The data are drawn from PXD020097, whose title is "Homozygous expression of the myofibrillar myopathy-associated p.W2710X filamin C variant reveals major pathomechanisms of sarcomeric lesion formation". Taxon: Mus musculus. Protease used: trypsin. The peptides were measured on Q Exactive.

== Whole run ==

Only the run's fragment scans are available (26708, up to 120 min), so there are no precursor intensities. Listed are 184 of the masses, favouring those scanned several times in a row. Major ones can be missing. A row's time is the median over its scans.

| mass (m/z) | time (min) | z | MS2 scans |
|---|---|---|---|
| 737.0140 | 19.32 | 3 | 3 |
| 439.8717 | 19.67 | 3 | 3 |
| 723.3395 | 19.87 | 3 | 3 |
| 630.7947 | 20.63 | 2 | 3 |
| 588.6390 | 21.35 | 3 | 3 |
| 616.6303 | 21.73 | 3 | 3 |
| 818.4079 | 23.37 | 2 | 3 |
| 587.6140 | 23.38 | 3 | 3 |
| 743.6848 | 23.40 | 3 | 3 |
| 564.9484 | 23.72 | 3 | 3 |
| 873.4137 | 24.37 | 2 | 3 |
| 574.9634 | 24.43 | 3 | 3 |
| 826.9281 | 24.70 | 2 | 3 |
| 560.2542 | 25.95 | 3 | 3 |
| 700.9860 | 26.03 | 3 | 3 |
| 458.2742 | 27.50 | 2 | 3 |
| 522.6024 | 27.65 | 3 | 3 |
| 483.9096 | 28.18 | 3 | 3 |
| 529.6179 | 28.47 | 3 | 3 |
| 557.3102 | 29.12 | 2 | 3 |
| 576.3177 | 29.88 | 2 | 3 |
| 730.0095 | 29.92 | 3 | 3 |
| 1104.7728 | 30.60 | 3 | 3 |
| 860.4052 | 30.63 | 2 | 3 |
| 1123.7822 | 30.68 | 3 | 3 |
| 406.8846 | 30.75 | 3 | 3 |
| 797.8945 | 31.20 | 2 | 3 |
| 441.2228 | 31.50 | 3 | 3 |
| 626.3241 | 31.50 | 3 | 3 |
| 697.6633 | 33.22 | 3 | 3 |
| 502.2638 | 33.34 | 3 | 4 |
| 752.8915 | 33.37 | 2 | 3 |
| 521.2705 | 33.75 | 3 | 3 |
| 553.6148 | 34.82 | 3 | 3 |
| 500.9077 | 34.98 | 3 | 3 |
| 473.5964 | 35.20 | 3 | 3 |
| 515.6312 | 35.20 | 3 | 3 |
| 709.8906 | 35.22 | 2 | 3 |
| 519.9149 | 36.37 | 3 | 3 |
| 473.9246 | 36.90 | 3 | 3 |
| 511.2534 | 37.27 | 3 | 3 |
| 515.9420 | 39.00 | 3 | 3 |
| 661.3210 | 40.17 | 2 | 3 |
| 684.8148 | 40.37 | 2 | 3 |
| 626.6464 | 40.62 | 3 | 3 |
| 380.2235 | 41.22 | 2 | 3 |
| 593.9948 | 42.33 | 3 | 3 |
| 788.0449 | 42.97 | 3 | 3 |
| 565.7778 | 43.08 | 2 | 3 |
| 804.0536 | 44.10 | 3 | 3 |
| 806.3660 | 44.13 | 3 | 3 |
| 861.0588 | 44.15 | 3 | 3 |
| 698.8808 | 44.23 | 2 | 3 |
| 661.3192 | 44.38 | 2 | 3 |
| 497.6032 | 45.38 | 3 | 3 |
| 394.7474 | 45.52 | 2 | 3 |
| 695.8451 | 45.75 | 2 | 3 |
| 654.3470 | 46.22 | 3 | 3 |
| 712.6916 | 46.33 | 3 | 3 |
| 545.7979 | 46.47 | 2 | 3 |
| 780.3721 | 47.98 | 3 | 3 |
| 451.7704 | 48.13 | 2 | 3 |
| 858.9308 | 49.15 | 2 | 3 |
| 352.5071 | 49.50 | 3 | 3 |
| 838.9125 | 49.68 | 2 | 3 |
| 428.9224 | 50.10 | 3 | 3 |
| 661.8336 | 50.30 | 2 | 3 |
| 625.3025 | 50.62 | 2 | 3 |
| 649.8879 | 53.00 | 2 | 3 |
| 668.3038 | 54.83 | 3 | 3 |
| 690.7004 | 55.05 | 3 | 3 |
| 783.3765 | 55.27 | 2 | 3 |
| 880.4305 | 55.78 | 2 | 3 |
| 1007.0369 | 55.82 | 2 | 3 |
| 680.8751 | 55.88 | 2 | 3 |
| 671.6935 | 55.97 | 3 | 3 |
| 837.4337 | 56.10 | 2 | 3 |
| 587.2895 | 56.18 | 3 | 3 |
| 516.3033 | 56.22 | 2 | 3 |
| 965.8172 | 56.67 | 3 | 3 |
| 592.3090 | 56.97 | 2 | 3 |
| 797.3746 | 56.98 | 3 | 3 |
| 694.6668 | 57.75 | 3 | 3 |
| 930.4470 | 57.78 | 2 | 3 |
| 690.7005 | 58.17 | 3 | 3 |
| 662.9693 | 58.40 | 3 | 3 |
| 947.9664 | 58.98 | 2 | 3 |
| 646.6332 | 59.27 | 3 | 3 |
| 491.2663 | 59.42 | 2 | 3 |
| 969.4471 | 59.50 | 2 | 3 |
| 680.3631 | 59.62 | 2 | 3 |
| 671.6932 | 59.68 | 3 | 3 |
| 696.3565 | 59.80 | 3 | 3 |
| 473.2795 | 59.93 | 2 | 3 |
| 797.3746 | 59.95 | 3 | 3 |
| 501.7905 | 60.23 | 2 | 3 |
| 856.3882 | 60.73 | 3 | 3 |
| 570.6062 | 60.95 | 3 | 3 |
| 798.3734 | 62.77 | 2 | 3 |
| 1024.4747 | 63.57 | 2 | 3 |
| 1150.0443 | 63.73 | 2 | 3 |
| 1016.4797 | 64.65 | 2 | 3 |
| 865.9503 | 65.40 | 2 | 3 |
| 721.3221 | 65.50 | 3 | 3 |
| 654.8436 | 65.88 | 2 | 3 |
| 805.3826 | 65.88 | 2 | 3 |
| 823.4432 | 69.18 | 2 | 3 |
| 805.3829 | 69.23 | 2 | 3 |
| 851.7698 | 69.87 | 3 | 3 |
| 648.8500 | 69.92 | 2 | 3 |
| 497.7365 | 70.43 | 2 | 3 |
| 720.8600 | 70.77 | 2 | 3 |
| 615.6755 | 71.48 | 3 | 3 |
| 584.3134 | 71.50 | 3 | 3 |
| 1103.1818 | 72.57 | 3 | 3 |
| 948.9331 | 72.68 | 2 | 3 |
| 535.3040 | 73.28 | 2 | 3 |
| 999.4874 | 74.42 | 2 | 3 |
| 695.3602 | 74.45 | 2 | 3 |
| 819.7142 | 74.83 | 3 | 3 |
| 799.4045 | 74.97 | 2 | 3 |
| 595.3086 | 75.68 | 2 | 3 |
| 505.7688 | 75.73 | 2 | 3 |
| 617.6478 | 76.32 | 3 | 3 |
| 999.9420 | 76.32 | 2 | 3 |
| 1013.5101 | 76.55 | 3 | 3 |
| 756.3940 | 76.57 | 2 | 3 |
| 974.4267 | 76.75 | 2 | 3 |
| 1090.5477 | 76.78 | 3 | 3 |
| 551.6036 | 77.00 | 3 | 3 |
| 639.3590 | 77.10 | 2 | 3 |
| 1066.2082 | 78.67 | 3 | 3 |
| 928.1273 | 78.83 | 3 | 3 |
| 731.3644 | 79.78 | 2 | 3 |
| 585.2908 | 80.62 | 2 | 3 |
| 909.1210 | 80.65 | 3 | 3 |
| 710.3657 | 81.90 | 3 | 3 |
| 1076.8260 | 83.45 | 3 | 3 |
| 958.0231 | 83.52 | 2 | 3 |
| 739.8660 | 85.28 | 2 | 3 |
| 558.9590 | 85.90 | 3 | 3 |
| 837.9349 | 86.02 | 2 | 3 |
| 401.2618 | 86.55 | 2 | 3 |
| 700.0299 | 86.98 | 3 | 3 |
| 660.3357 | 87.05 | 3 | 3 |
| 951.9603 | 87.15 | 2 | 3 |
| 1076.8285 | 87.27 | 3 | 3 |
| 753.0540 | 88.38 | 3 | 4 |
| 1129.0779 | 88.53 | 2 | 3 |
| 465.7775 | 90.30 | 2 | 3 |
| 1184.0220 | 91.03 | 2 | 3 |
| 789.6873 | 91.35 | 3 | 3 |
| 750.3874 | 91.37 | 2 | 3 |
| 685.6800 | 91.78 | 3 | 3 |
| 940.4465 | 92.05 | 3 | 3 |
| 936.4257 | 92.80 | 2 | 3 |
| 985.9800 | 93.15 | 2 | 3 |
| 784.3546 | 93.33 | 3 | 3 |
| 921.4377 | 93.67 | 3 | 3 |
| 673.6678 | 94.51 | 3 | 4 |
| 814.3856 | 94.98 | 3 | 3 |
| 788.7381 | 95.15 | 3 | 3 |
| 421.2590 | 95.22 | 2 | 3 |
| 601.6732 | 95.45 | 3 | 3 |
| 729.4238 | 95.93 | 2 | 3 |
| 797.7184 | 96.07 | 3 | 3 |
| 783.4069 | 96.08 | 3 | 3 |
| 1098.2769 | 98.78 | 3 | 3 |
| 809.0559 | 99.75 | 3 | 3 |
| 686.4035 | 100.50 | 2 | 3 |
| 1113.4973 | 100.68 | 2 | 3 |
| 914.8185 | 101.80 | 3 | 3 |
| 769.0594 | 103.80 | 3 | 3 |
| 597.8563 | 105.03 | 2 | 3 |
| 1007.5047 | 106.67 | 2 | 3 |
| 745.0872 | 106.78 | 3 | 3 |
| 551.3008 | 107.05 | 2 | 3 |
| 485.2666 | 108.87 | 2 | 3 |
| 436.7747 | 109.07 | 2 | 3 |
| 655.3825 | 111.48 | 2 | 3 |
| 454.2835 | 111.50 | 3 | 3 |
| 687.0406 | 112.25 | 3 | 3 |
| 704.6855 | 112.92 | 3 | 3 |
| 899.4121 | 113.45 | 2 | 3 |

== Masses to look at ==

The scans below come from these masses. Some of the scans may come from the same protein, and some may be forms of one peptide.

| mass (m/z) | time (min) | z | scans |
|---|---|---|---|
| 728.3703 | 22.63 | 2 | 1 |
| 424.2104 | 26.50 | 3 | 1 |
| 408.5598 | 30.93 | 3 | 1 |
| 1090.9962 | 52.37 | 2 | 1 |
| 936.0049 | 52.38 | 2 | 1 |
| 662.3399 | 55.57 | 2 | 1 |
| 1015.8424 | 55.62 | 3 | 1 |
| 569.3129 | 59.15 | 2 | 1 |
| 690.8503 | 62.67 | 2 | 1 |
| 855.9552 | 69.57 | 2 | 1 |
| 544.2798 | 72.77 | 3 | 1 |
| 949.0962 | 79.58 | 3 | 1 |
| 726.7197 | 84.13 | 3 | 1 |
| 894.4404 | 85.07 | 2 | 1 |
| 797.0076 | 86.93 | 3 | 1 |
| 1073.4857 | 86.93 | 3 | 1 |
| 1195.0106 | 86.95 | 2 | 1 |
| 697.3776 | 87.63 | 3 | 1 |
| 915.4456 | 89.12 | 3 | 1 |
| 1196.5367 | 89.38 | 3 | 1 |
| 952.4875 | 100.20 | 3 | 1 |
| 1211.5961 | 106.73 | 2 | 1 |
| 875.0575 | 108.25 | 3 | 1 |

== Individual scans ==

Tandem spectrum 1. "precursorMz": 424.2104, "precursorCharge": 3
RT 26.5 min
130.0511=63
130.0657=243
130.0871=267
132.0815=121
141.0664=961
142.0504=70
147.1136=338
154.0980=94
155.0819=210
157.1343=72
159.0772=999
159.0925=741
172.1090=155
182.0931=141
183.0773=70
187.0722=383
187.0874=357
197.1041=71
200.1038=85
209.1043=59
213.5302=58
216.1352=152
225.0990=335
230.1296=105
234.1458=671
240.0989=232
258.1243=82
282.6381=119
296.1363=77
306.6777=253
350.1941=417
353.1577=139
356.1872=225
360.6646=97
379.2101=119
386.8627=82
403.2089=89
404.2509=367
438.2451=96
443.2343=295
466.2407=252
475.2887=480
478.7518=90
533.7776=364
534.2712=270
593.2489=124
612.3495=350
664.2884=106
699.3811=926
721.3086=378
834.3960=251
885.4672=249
Shortlist:
1. GEQAWSHAGISK, probability 99%
Explained peaks: 130.0871 [y1-NH3], 147.1136 [y1], 159.0772 [a2], 159.0925 [immonium W], 172.1090 [int QA-CO], 187.0722 [b2], 197.1041 [int SH-CO], 200.1038 [int QA], 209.1043 [int HA], 216.1352 [y2-H2O], 225.0990 [int SH], 230.1296 [int AW-CO], 234.1458 [y2], 258.1243 [int AW], 296.1363 [int SHA], 306.6777 [y6++], 350.1941 [y7++], 353.1577 [int SHAG], 379.2101 [int HAGI], 404.2509 [y4], 443.2343 [y8++], 475.2887 [y5], 478.7518 [y9++], 533.7776 [y10-H2O++], 534.2712 [y10-NH3++], 612.3495 [y6], 699.3811 [y7], 885.4672 [y8]

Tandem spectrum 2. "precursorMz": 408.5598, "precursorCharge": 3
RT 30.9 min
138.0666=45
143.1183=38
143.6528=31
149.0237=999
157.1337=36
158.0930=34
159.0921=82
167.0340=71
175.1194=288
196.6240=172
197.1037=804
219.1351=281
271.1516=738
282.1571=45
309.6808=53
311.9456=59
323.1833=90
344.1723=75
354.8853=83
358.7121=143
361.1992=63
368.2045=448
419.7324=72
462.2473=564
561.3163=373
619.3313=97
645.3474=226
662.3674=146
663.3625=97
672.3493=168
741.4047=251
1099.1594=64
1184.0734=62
Shortlist:
1. (+57.02)-GRPPPTVTWR, probability 65%
Explained peaks: 158.0930 [y1-NH3], 159.0921 [immonium W], 175.1194 [y1], 271.1516 [b2], 344.1723 [y2-NH3], 361.1992 [y2], 368.2045 [b3], 419.7324 [y7-H2O++], 462.2473 [y3], 561.3163 [y4], 645.3474 [b6-H2O], 662.3674 [y5], 663.3625 [b6], 741.4047 [y6-H2O]

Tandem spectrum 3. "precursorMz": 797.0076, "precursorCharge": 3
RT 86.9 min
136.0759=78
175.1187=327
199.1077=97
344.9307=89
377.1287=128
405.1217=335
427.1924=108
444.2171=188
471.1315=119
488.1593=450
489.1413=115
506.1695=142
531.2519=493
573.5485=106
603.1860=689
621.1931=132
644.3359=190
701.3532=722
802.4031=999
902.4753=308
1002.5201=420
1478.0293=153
Shortlist:
1. C(+57.02)N(-17.03)FTDVSEC(+57.02)QYTVTGLSPGDR, probability 75%
Explained peaks: 136.0759 [immonium Y], 175.1187 [y1], 377.1287 [a3], 405.1217 [b3], 427.1924 [y4-NH3], 444.2171 [y4], 488.1593 [b4-H2O], 489.1413 [b4-NH3], 506.1695 [b4], 531.2519 [y5], 603.1860 [b5-H2O], 621.1931 [b5], 644.3359 [y6], 701.3532 [y7], 802.4031 [y8], 1002.5201 [y10]

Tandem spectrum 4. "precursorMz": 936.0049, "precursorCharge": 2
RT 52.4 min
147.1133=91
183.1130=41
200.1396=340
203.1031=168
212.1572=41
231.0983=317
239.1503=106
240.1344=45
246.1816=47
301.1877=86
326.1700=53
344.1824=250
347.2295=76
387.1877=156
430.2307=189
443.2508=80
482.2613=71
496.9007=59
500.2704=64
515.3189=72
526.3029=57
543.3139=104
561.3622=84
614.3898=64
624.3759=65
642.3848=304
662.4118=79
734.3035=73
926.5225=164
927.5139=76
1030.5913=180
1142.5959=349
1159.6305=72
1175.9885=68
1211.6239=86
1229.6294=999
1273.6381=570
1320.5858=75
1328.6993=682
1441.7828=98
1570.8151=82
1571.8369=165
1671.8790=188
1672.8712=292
Shortlist:
1. AKTEIVSTDYTTTLTVK, probability 99%
Explained peaks: 147.1133 [y1], 183.1130 [b2-NH3], 200.1396 [b2], 203.1031 [int TT], 231.0983 [int TE], 246.1816 [y2], 301.1877 [b3], 326.1700 [int TEI-H2O], 344.1824 [int TEI], 347.2295 [y3], 430.2307 [b4], 443.2508 [int TEIV], 515.3189 [a5], 543.3139 [b5], 561.3622 [y5], 614.3898 [a6], 624.3759 [b6-H2O], 642.3848 [b6], 662.4118 [y6], 926.5225 [y8], 1142.5959 [y10], 1211.6239 [y11-H2O], 1229.6294 [y11], 1328.6993 [y12], 1441.7828 [y13], 1570.8151 [y14], 1671.8790 [y15], 1672.8712 [y15 13C]

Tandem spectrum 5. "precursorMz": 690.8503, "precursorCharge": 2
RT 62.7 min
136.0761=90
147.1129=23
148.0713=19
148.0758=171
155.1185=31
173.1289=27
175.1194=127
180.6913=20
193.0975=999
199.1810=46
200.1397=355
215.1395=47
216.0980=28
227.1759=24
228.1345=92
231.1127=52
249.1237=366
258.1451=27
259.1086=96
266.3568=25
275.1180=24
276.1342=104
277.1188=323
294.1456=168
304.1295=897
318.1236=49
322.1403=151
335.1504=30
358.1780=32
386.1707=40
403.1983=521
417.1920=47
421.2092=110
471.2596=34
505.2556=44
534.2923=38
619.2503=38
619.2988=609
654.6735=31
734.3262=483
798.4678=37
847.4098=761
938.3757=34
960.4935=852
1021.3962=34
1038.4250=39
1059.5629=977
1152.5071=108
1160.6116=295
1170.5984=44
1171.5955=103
Shortlist:
1. (+57.02)-YTVILDNAVC(+57.02)R, probability 85%
Explained peaks: 136.0761 [immonium Y], 175.1194 [y1], 193.0975 [a1], 199.1810 [int IL-CO], 227.1759 [int IL], 294.1456 [a2], 304.1295 [b2-H2O], 318.1236 [y2-NH3], 322.1403 [b2], 335.1504 [y2], 403.1983 [b3-H2O], 417.1920 [y3-NH3], 421.2092 [b3], 505.2556 [y4], 534.2923 [b4], 619.2988 [y5], 734.3262 [y6], 847.4098 [y7], 960.4935 [y8], 1059.5629 [y9], 1160.6116 [y10]

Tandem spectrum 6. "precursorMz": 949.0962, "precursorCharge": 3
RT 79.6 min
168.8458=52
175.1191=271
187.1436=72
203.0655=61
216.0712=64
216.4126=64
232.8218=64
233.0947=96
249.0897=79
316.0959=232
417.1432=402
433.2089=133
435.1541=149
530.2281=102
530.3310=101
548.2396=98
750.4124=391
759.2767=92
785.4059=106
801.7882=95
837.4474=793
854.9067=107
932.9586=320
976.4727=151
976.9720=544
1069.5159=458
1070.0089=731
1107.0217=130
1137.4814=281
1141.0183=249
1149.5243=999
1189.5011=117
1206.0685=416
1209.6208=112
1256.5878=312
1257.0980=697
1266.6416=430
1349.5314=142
Shortlist:
1. DSMTLC(+57.02)WSRPETDGGSDISGYIIER, probability 99%
Explained peaks: 175.1191 [y1], 203.0655 [b2], 233.0947 [int MT], 316.0959 [b3-H2O], 417.1432 [b4-H2O], 433.2089 [int SMTL], 435.1541 [b4], 530.2281 [b5-H2O], 530.3310 [y4], 548.2396 [b5], 750.4124 [y6], 837.4474 [y7], 854.9067 [y16++], 932.9586 [y17++], 976.4727 [y18++], 1069.5159 [y19++], 1070.0089 [y19++ 13C], 1137.4814 [b9], 1141.0183 [y20-NH3++], 1149.5243 [y20++], 1206.0685 [y21++], 1209.6208 [y11], 1256.5878 [y22++], 1257.0980 [y22++ 13C], 1266.6416 [y12]

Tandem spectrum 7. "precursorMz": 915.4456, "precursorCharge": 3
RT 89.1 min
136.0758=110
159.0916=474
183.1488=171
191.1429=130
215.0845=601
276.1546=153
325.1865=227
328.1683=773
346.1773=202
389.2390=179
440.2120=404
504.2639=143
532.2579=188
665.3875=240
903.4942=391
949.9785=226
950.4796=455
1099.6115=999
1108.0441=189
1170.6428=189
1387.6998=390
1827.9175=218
Shortlist:
1. MTLWWEAPLNDGC(+57.02)APVTHYIIEK, probability 90%
Explained peaks: 136.0758 [immonium Y], 159.0916 [immonium W], 215.0845 [b2-H2O], 276.1546 [y2], 325.1865 [int PLN], 328.1683 [b3-H2O], 346.1773 [b3], 389.2390 [y3], 440.2120 [int PLND], 504.2639 [a4], 532.2579 [b4], 665.3875 [y5], 903.4942 [y7], 1099.6115 [y9], 1170.6428 [y10], 1387.6998 [y12]

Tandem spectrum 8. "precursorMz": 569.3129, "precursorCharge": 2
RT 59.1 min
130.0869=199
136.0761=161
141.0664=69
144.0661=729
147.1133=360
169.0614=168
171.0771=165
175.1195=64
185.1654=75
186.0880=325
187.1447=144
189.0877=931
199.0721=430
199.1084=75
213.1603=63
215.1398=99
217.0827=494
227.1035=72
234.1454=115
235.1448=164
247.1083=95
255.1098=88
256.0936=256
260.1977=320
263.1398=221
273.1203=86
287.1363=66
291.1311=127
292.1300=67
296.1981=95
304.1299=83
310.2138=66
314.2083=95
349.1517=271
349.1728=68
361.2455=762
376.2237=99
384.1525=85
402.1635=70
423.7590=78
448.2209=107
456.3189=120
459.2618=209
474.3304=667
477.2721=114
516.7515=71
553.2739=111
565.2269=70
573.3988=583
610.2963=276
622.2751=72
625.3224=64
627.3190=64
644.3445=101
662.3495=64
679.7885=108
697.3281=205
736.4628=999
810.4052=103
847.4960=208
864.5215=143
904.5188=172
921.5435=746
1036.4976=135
Shortlist:
1. DTGQYVLTLK, probability 99%
Explained peaks: 130.0869 [y1-NH3], 136.0761 [immonium Y], 147.1133 [y1], 186.0880 [int GQ], 187.1447 [int LT-CO], 189.0877 [a2], 199.0721 [b2-H2O], 215.1398 [int LT], 217.0827 [b2], 235.1448 [int YV-CO], 256.0936 [b3-H2O], 260.1977 [y2], 263.1398 [int YV], 287.1363 [int TGQ], 292.1300 [int QY], 296.1981 [int VLT-H2O], 314.2083 [int VLT], 349.1517 [int GQY], 361.2455 [y3], 376.2237 [int YVL], 384.1525 [b4-H2O], 402.1635 [b4], 423.7590 [y7-H2O++], 448.2209 [int GQYV], 456.3189 [y4-H2O], 474.3304 [y4], 477.2721 [int YVLT], 565.2269 [b5], 573.3988 [y5], 736.4628 [y6], 847.4960 [y7-NH3], 864.5215 [y7], 904.5188 [y8-NH3], 921.5435 [y8]
Probable co-eluting peptide: VLNASAIPEGQYIDSK (3+, m/z 568.96): 213.1603 [b2], 234.1454 [y2], 349.1728 [y3], 625.3224 [y5], 810.4052 [y7], 1036.4976 [y9]

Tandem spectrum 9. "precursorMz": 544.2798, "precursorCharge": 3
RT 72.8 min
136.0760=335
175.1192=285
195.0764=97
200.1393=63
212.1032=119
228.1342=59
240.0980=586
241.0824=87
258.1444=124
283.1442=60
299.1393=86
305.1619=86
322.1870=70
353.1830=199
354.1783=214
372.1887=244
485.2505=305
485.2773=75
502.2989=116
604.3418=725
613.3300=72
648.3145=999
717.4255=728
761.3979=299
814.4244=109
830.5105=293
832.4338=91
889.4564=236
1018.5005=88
Shortlist:
1. (+57.02)-VTNLQEGAIYYFR, probability 70%
Explained peaks: 136.0760 [immonium Y], 175.1192 [y1], 200.1393 [int NL-CO], 228.1342 [int NL], 258.1444 [b2], 305.1619 [y2-NH3], 322.1870 [y2], 354.1783 [b3-H2O], 372.1887 [b3], 485.2505 [y3], 613.3300 [b5], 648.3145 [y4], 761.3979 [y5], 832.4338 [y6], 889.4564 [y7], 1018.5005 [y8]

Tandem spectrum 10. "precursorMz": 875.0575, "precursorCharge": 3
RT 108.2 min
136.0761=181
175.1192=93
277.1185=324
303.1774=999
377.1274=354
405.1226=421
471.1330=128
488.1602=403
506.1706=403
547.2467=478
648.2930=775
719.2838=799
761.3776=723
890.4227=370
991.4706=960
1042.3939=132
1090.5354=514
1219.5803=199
Shortlist:
1. C(+57.02)NFTNVQETYFEVTELTEDQR, probability 90%
Explained peaks: 136.0761 [immonium Y], 175.1192 [y1], 277.1185 [int FE], 303.1774 [y2], 405.1226 [b3-NH3], 506.1706 [b4-NH3], 547.2467 [y4], 648.2930 [y5], 719.2838 [b6-NH3], 761.3776 [y6], 890.4227 [y7], 991.4706 [y8], 1090.5354 [y9], 1219.5803 [y10]

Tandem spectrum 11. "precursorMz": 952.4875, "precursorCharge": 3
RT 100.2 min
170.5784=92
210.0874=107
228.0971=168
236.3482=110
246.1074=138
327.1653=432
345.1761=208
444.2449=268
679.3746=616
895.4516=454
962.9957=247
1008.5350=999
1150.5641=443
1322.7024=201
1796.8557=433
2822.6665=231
Shortlist:
1. (+57.02)-TSVVLSWTKPDFDGGSIITDYLVER, probability 40%
Explained peaks: 228.0971 [b2-H2O], 246.1074 [b2], 327.1653 [b3-H2O], 345.1761 [b3], 444.2449 [b4], 679.3746 [y5], 895.4516 [y7], 962.9957 [y17++], 1008.5350 [y8], 1322.7024 [y12], 1796.8557 [y16]

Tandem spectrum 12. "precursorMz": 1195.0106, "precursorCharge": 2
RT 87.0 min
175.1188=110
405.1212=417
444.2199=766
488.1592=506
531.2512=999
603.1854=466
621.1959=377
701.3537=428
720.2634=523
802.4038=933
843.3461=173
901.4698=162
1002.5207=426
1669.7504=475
Shortlist:
1. C(+57.02)N(-17.03)FTDVSEC(+57.02)QYTVTGLSPGDR, probability 75%
Explained peaks: 175.1188 [y1], 405.1212 [b3], 444.2199 [y4], 488.1592 [b4-H2O], 531.2512 [y5], 603.1854 [b5-H2O], 621.1959 [b5], 701.3537 [y7], 720.2634 [b6], 802.4038 [y8], 901.4698 [y9], 1002.5207 [y10], 1669.7504 [y15]

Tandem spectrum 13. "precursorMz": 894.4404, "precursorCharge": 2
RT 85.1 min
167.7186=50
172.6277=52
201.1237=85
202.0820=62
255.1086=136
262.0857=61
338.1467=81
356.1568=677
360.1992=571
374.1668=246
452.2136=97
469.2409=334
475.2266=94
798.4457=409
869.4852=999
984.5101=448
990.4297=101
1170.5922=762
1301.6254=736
Shortlist:
1. (+57.02)-GSATLMWDAPLLDGGAR, probability 65%
Explained peaks: 202.0820 [b2], 255.1086 [b3-H2O], 356.1568 [b4-H2O], 360.1992 [y4], 374.1668 [b4], 469.2409 [b5-H2O], 475.2266 [y5], 798.4457 [y8], 869.4852 [y9], 984.5101 [y10], 990.4297 [b9], 1170.5922 [y11], 1301.6254 [y12]

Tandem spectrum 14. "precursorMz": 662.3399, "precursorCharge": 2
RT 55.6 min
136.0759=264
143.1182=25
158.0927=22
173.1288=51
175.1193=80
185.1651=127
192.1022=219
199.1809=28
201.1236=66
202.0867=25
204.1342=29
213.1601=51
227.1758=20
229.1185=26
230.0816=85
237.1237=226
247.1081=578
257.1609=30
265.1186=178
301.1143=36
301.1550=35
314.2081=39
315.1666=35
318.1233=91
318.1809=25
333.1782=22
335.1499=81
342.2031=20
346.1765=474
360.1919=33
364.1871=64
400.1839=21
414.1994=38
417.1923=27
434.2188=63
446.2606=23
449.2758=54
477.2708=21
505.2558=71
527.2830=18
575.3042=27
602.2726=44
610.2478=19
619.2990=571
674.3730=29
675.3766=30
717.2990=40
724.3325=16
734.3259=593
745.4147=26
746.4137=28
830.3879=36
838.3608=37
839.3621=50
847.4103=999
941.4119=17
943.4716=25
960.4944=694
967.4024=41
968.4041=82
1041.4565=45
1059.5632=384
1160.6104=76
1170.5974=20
Relative to scan 5, the neutral mass is about 57.02 Da lighter. The peaks in common include scan 5's y2, y4, y5, y6, y7, y8, y9 and y10. Shifted by that mass: that scan's b2 to 265.1186, b3 to 364.1871, b4 to 477.2708.
Shortlist:
1. YTVILDNAVC(+57.02)R, probability 99%
Explained peaks: 136.0759 [immonium Y], 158.0927 [y1-NH3], 173.1288 [int TV-CO], 175.1193 [y1], 185.1651 [int VI-CO], 199.1809 [int IL-CO], 201.1236 [int TV], 213.1601 [int VI], 227.1758 [int IL], 229.1185 [int LD], 237.1237 [a2], 247.1081 [b2-H2O], 265.1186 [b2], 301.1143 [int DNA], 314.2081 [int TVI], 318.1233 [y2-NH3], 335.1499 [y2], 342.2031 [int ILD], 346.1765 [b3-H2O], 364.1871 [b3], 400.1839 [int DNAV], 414.1994 [int LDNA], 417.1923 [y3-NH3], 434.2188 [y3], 449.2758 [a4], 477.2708 [b4], 505.2558 [y4], 602.2726 [y5-NH3], 619.2990 [y5], 717.2990 [y6-NH3], 734.3259 [y6], 830.3879 [y7-NH3], 847.4103 [y7], 943.4716 [y8-NH3], 960.4944 [y8], 1059.5632 [y9], 1160.6104 [y10]

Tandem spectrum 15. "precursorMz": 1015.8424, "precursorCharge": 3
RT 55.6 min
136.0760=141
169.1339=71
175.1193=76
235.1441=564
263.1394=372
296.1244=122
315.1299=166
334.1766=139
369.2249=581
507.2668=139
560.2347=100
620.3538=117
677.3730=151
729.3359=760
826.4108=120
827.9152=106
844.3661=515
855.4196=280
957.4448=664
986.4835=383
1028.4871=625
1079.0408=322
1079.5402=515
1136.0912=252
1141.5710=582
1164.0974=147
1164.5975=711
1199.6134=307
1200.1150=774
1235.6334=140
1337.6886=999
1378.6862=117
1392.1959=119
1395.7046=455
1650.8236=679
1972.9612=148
Shortlist:
1. VYAENAAGIGKPSHPSEPVLAIDAC(+57.02)EPPR, probability 99%
Explained peaks: 136.0760 [immonium Y], 175.1193 [y1], 235.1441 [a2], 263.1394 [b2], 315.1299 [int AEN], 334.1766 [b3], 369.2249 [y3], 560.2347 [b5-NH3], 729.3359 [y6], 844.3661 [y7], 957.4448 [y8], 986.4835 [y18++], 1028.4871 [y9], 1079.0408 [y20++], 1079.5402 [y20++ 13C], 1141.5710 [y10], 1164.0974 [y22++], 1199.6134 [y23++], 1200.1150 [y23++ 13C], 1337.6886 [y12], 1378.6862 [b14-NH3], 1392.1959 [y27++], 1395.7046 [b14], 1650.8236 [y15]

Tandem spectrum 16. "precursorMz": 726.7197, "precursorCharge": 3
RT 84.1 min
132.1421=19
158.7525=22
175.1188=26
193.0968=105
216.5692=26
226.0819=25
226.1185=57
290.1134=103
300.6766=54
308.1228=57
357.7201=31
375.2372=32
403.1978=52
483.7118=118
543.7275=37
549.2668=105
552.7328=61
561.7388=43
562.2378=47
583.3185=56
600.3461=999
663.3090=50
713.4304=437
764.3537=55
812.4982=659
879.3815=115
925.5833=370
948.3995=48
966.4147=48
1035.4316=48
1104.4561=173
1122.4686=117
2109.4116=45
Shortlist:
1. (+57.02)-YSIQNTDSSSLLVIPQVTR, probability 70%
Explained peaks: 175.1188 [y1], 193.0968 [a1], 226.1185 [int PQ], 290.1134 [b2-H2O], 300.6766 [y5++], 308.1228 [b2], 375.2372 [y3], 403.1978 [b3-H2O], 549.2668 [b4], 583.3185 [y5-NH3], 600.3461 [y5], 663.3090 [b5], 713.4304 [y6], 764.3537 [b6], 812.4982 [y7], 879.3815 [b7], 925.5833 [y8], 948.3995 [b8-H2O], 966.4147 [b8], 1035.4316 [b9-H2O], 1122.4686 [b10-H2O]

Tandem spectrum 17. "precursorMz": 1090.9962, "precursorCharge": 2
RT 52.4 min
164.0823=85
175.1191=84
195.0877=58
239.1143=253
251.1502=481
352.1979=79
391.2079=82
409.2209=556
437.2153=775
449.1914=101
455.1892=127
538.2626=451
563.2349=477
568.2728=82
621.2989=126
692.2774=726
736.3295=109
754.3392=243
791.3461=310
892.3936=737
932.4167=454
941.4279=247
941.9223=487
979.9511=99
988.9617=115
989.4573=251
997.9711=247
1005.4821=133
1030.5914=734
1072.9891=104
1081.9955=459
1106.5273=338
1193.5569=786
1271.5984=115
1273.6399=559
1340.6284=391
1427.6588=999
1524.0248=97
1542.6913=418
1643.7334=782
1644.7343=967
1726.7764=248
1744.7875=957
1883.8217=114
Shortlist:
1. ADIHTTDSFSTLTVENC(+57.02)NR, probability 99%
Explained peaks: 175.1191 [y1], 239.1143 [int HT], 251.1502 [int IH], 352.1979 [int IHT], 409.2209 [a4], 437.2153 [b4], 449.1914 [y3], 455.1892 [int HTTD], 538.2626 [b5], 563.2349 [y4], 621.2989 [b6-H2O], 692.2774 [y5], 736.3295 [b7-H2O], 754.3392 [b7], 791.3461 [y6], 892.3936 [y7], 932.4167 [y16-H2O++], 941.4279 [y16++], 941.9223 [y16++ 13C], 988.9617 [y17-H2O++], 989.4573 [y17-NH3++], 997.9711 [y17++], 1005.4821 [y8], 1081.9955 [p-H2O++], 1106.5273 [y9], 1193.5569 [y10], 1271.5984 [b12-H2O], 1340.6284 [y11], 1427.6588 [y12], 1542.6913 [y13], 1643.7334 [y14], 1644.7343 [y14 13C], 1726.7764 [y15-H2O], 1744.7875 [y15]

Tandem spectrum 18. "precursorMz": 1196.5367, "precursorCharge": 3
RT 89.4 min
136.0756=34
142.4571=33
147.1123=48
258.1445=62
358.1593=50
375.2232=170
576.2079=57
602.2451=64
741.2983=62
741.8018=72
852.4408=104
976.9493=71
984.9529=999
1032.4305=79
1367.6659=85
Shortlist:
1. IDEVSC(+57.02)DNVSISWNPPEYDGGC(+57.02)QISNYIVEK, probability 60%
Explained peaks: 136.0756 [immonium Y], 147.1123 [y1], 258.1445 [y2-H2O], 358.1593 [b3], 375.2232 [y3], 602.2451 [int PPEYD], 852.4408 [y7], 984.9529 [y17++], 1032.4305 [b9], 1367.6659 [y12]

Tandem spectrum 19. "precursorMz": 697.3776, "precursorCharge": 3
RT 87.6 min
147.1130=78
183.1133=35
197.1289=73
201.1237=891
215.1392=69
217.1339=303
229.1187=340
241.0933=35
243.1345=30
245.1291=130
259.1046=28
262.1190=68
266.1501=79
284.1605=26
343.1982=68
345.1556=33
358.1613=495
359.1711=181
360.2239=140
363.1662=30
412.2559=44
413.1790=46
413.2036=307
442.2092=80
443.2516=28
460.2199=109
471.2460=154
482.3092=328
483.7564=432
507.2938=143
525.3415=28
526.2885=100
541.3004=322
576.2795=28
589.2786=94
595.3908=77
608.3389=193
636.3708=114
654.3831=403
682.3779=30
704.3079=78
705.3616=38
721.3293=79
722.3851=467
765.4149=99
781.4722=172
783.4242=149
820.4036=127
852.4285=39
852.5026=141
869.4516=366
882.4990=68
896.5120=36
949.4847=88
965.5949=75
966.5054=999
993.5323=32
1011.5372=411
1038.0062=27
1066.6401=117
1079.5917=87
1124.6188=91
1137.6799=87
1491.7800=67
Shortlist:
1. DIEIKPSVELPFNTFNVK, probability 99%
Explained peaks: 147.1130 [y1], 201.1237 [a2], 215.1392 [int IE-CO], 217.1339 [int PF-CO], 229.1187 [b2], 243.1345 [int IE], 245.1291 [int PF], 262.1190 [int FN], 266.1501 [int PSV-H2O], 284.1605 [int PSV], 343.1982 [y3-NH3], 345.1556 [int FNT-H2O], 358.1613 [b3], 359.1711 [int PFN], 360.2239 [y3], 363.1662 [int FNT], 412.2559 [int KPSV], 413.2036 [int PSVE], 443.2516 [a4], 460.2199 [int PFNT], 471.2460 [b4], 483.7564 [y8++], 507.2938 [y4], 526.2885 [int PSVEL], 608.3389 [y5], 705.3616 [y6-NH3], 721.3293 [int PFNTFN], 722.3851 [y6], 765.4149 [b7-H2O], 783.4242 [b7], 852.4285 [y7-NH3], 869.4516 [y7], 882.4990 [b8], 949.4847 [y8-NH3], 966.5054 [y8], 993.5323 [b9-H2O], 1011.5372 [b9], 1079.5917 [y9], 1124.6188 [b10], 1491.7800 [y13]

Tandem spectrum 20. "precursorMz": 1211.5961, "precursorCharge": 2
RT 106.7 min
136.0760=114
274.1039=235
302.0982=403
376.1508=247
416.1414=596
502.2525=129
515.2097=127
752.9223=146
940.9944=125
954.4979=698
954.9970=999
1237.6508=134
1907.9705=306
Shortlist:
1. (+57.02)-DENVPPTVEFGPEYFDGLVIK, probability 35%
Explained peaks: 136.0760 [immonium Y], 274.1039 [a2], 302.0982 [b2], 416.1414 [b3], 515.2097 [b4], 954.4979 [y17++], 954.9970 [y17++ 13C], 1237.6508 [y11], 1907.9705 [y17]

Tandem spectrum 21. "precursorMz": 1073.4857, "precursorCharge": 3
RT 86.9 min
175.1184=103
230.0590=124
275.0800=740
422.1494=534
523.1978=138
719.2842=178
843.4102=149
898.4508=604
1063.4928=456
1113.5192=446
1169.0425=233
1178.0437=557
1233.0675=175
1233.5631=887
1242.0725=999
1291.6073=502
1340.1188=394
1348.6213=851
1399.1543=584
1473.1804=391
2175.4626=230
Shortlist:
1. C(+57.02)NFTNVQETYFEVTELTEDQRYEFR, probability 90%
Explained peaks: 175.1184 [y1], 275.0800 [b2], 422.1494 [b3], 523.1978 [b4], 719.2842 [b6-NH3], 843.4102 [y13++], 898.4508 [y6], 1113.5192 [y17++], 1169.0425 [y18-H2O++], 1178.0437 [y18++], 1233.0675 [y19-H2O++], 1233.5631 [y19-NH3++], 1242.0725 [y19++], 1291.6073 [y20++], 1340.1188 [y21-NH3++], 1348.6213 [y21++], 1399.1543 [y22++]

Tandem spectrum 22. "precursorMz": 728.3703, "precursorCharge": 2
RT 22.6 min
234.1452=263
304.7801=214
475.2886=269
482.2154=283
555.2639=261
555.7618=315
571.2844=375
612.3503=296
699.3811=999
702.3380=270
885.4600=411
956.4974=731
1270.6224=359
Relative to scan 1, this peptide measures about 185.12 Da heavier. The peaks in common include scan 1's y2, y5, y6, y7 and y8.
Shortlist:
1. GKGEQAWSHAGISK, probability 99%
Explained peaks: 234.1452 [y2], 475.2886 [y5], 482.2154 [int AWSH], 555.2639 [b11++], 555.7618 [b11++ 13C], 571.2844 [b6], 612.3503 [y6], 699.3811 [y7], 885.4600 [y8], 956.4974 [y9], 1270.6224 [y12]

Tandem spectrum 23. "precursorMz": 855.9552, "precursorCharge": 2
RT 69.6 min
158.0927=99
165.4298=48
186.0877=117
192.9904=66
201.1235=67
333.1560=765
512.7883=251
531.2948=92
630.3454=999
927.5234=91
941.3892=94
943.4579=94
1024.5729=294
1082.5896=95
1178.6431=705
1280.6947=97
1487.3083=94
Shortlist:
1. NAFVTPGPPSIPE(+57.02)VTK, probability 35%
Explained peaks: 158.0927 [a2], 186.0877 [b2], 201.1235 [int VT], 333.1560 [b3], 512.7883 [y9++], 630.3454 [y5], 927.5234 [y8], 1024.5729 [y9]

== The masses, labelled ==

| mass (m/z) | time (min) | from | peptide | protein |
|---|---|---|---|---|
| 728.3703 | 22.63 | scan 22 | GKGEQAWSHAGISK | Ttn |
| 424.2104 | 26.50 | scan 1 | GEQAWSHAGISK | Ttn |
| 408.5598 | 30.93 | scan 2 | (+57.02)-GRPPPTVTWR (uncertain) | Ttn, if the peptide is right |
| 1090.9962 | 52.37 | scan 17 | ADIHTTDSFSTLTVENC(+57.02)NR | Ttn |
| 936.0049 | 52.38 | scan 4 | AKTEIVSTDYTTTLTVK | Ttn |
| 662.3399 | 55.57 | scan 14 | YTVILDNAVC(+57.02)R | Ttn |
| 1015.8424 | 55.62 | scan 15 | VYAENAAGIGKPSHPSEPVLAIDAC(+57.02)EPPR | Ttn |
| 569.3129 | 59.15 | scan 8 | DTGQYVLTLK | Ttn |
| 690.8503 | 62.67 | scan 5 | (+57.02)-YTVILDNAVC(+57.02)R | Ttn |
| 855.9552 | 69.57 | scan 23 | NAFVTPGPPSIPE(+57.02)VTK (only a guess) | Ttn, if the peptide is right |
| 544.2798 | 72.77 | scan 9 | (+57.02)-VTNLQEGAIYYFR (uncertain) | Ttn, if the peptide is right |
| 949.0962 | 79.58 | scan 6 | DSMTLC(+57.02)WSRPETDGGSDISGYIIER | Ttn |
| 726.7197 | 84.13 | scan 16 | (+57.02)-YSIQNTDSSSLLVIPQVTR (uncertain) | Ttn, if the peptide is right |
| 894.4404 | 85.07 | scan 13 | (+57.02)-GSATLMWDAPLLDGGAR (uncertain) | Ttn, if the peptide is right |
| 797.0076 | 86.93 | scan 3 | C(+57.02)N(-17.03)FTDVSEC(+57.02)QYTVTGLSPGDR (uncertain) | Ttn, if the peptide is right |
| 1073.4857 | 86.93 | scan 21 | C(+57.02)NFTNVQETYFEVTELTEDQRYEFR | Ttn |
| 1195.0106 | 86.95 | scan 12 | C(+57.02)N(-17.03)FTDVSEC(+57.02)QYTVTGLSPGDR (uncertain) | Ttn, if the peptide is right |
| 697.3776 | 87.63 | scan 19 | DIEIKPSVELPFNTFNVK | Ttn |
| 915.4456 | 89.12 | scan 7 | MTLWWEAPLNDGC(+57.02)APVTHYIIEK | Ttn |
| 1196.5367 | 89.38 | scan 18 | IDEVSC(+57.02)DNVSISWNPPEYDGGC(+57.02)QISNYIVEK (uncertain) | Ttn, if the peptide is right |
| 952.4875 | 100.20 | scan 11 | (+57.02)-TSVVLSWTKPDFDGGSIITDYLVER (only a guess) | Ttn, if the peptide is right |
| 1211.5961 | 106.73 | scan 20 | (+57.02)-DENVPPTVEFGPEYFDGLVIK (only a guess) | Ttn, if the peptide is right |
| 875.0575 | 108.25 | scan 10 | C(+57.02)NFTNVQETYFEVTELTEDQR | Ttn |

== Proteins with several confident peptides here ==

- Scans 1, 4, 5, 6, 7, 8, 10, 14, 15, 17, 19, 21 and 22: 12 peptides of Titin (Ttn, A2ASS6). These scans cover residues 27179-27196, 27523-27547, 27623-27639, 27645-27654, 27786-27810, 28533-28561, 29292-29305, 29423-29433, 29858-29880 and 30191-30209 of its 35213 residues. Scans 2, 3, 9, 11, 12, 13, 16, 18, 20 and 23 may belong here too.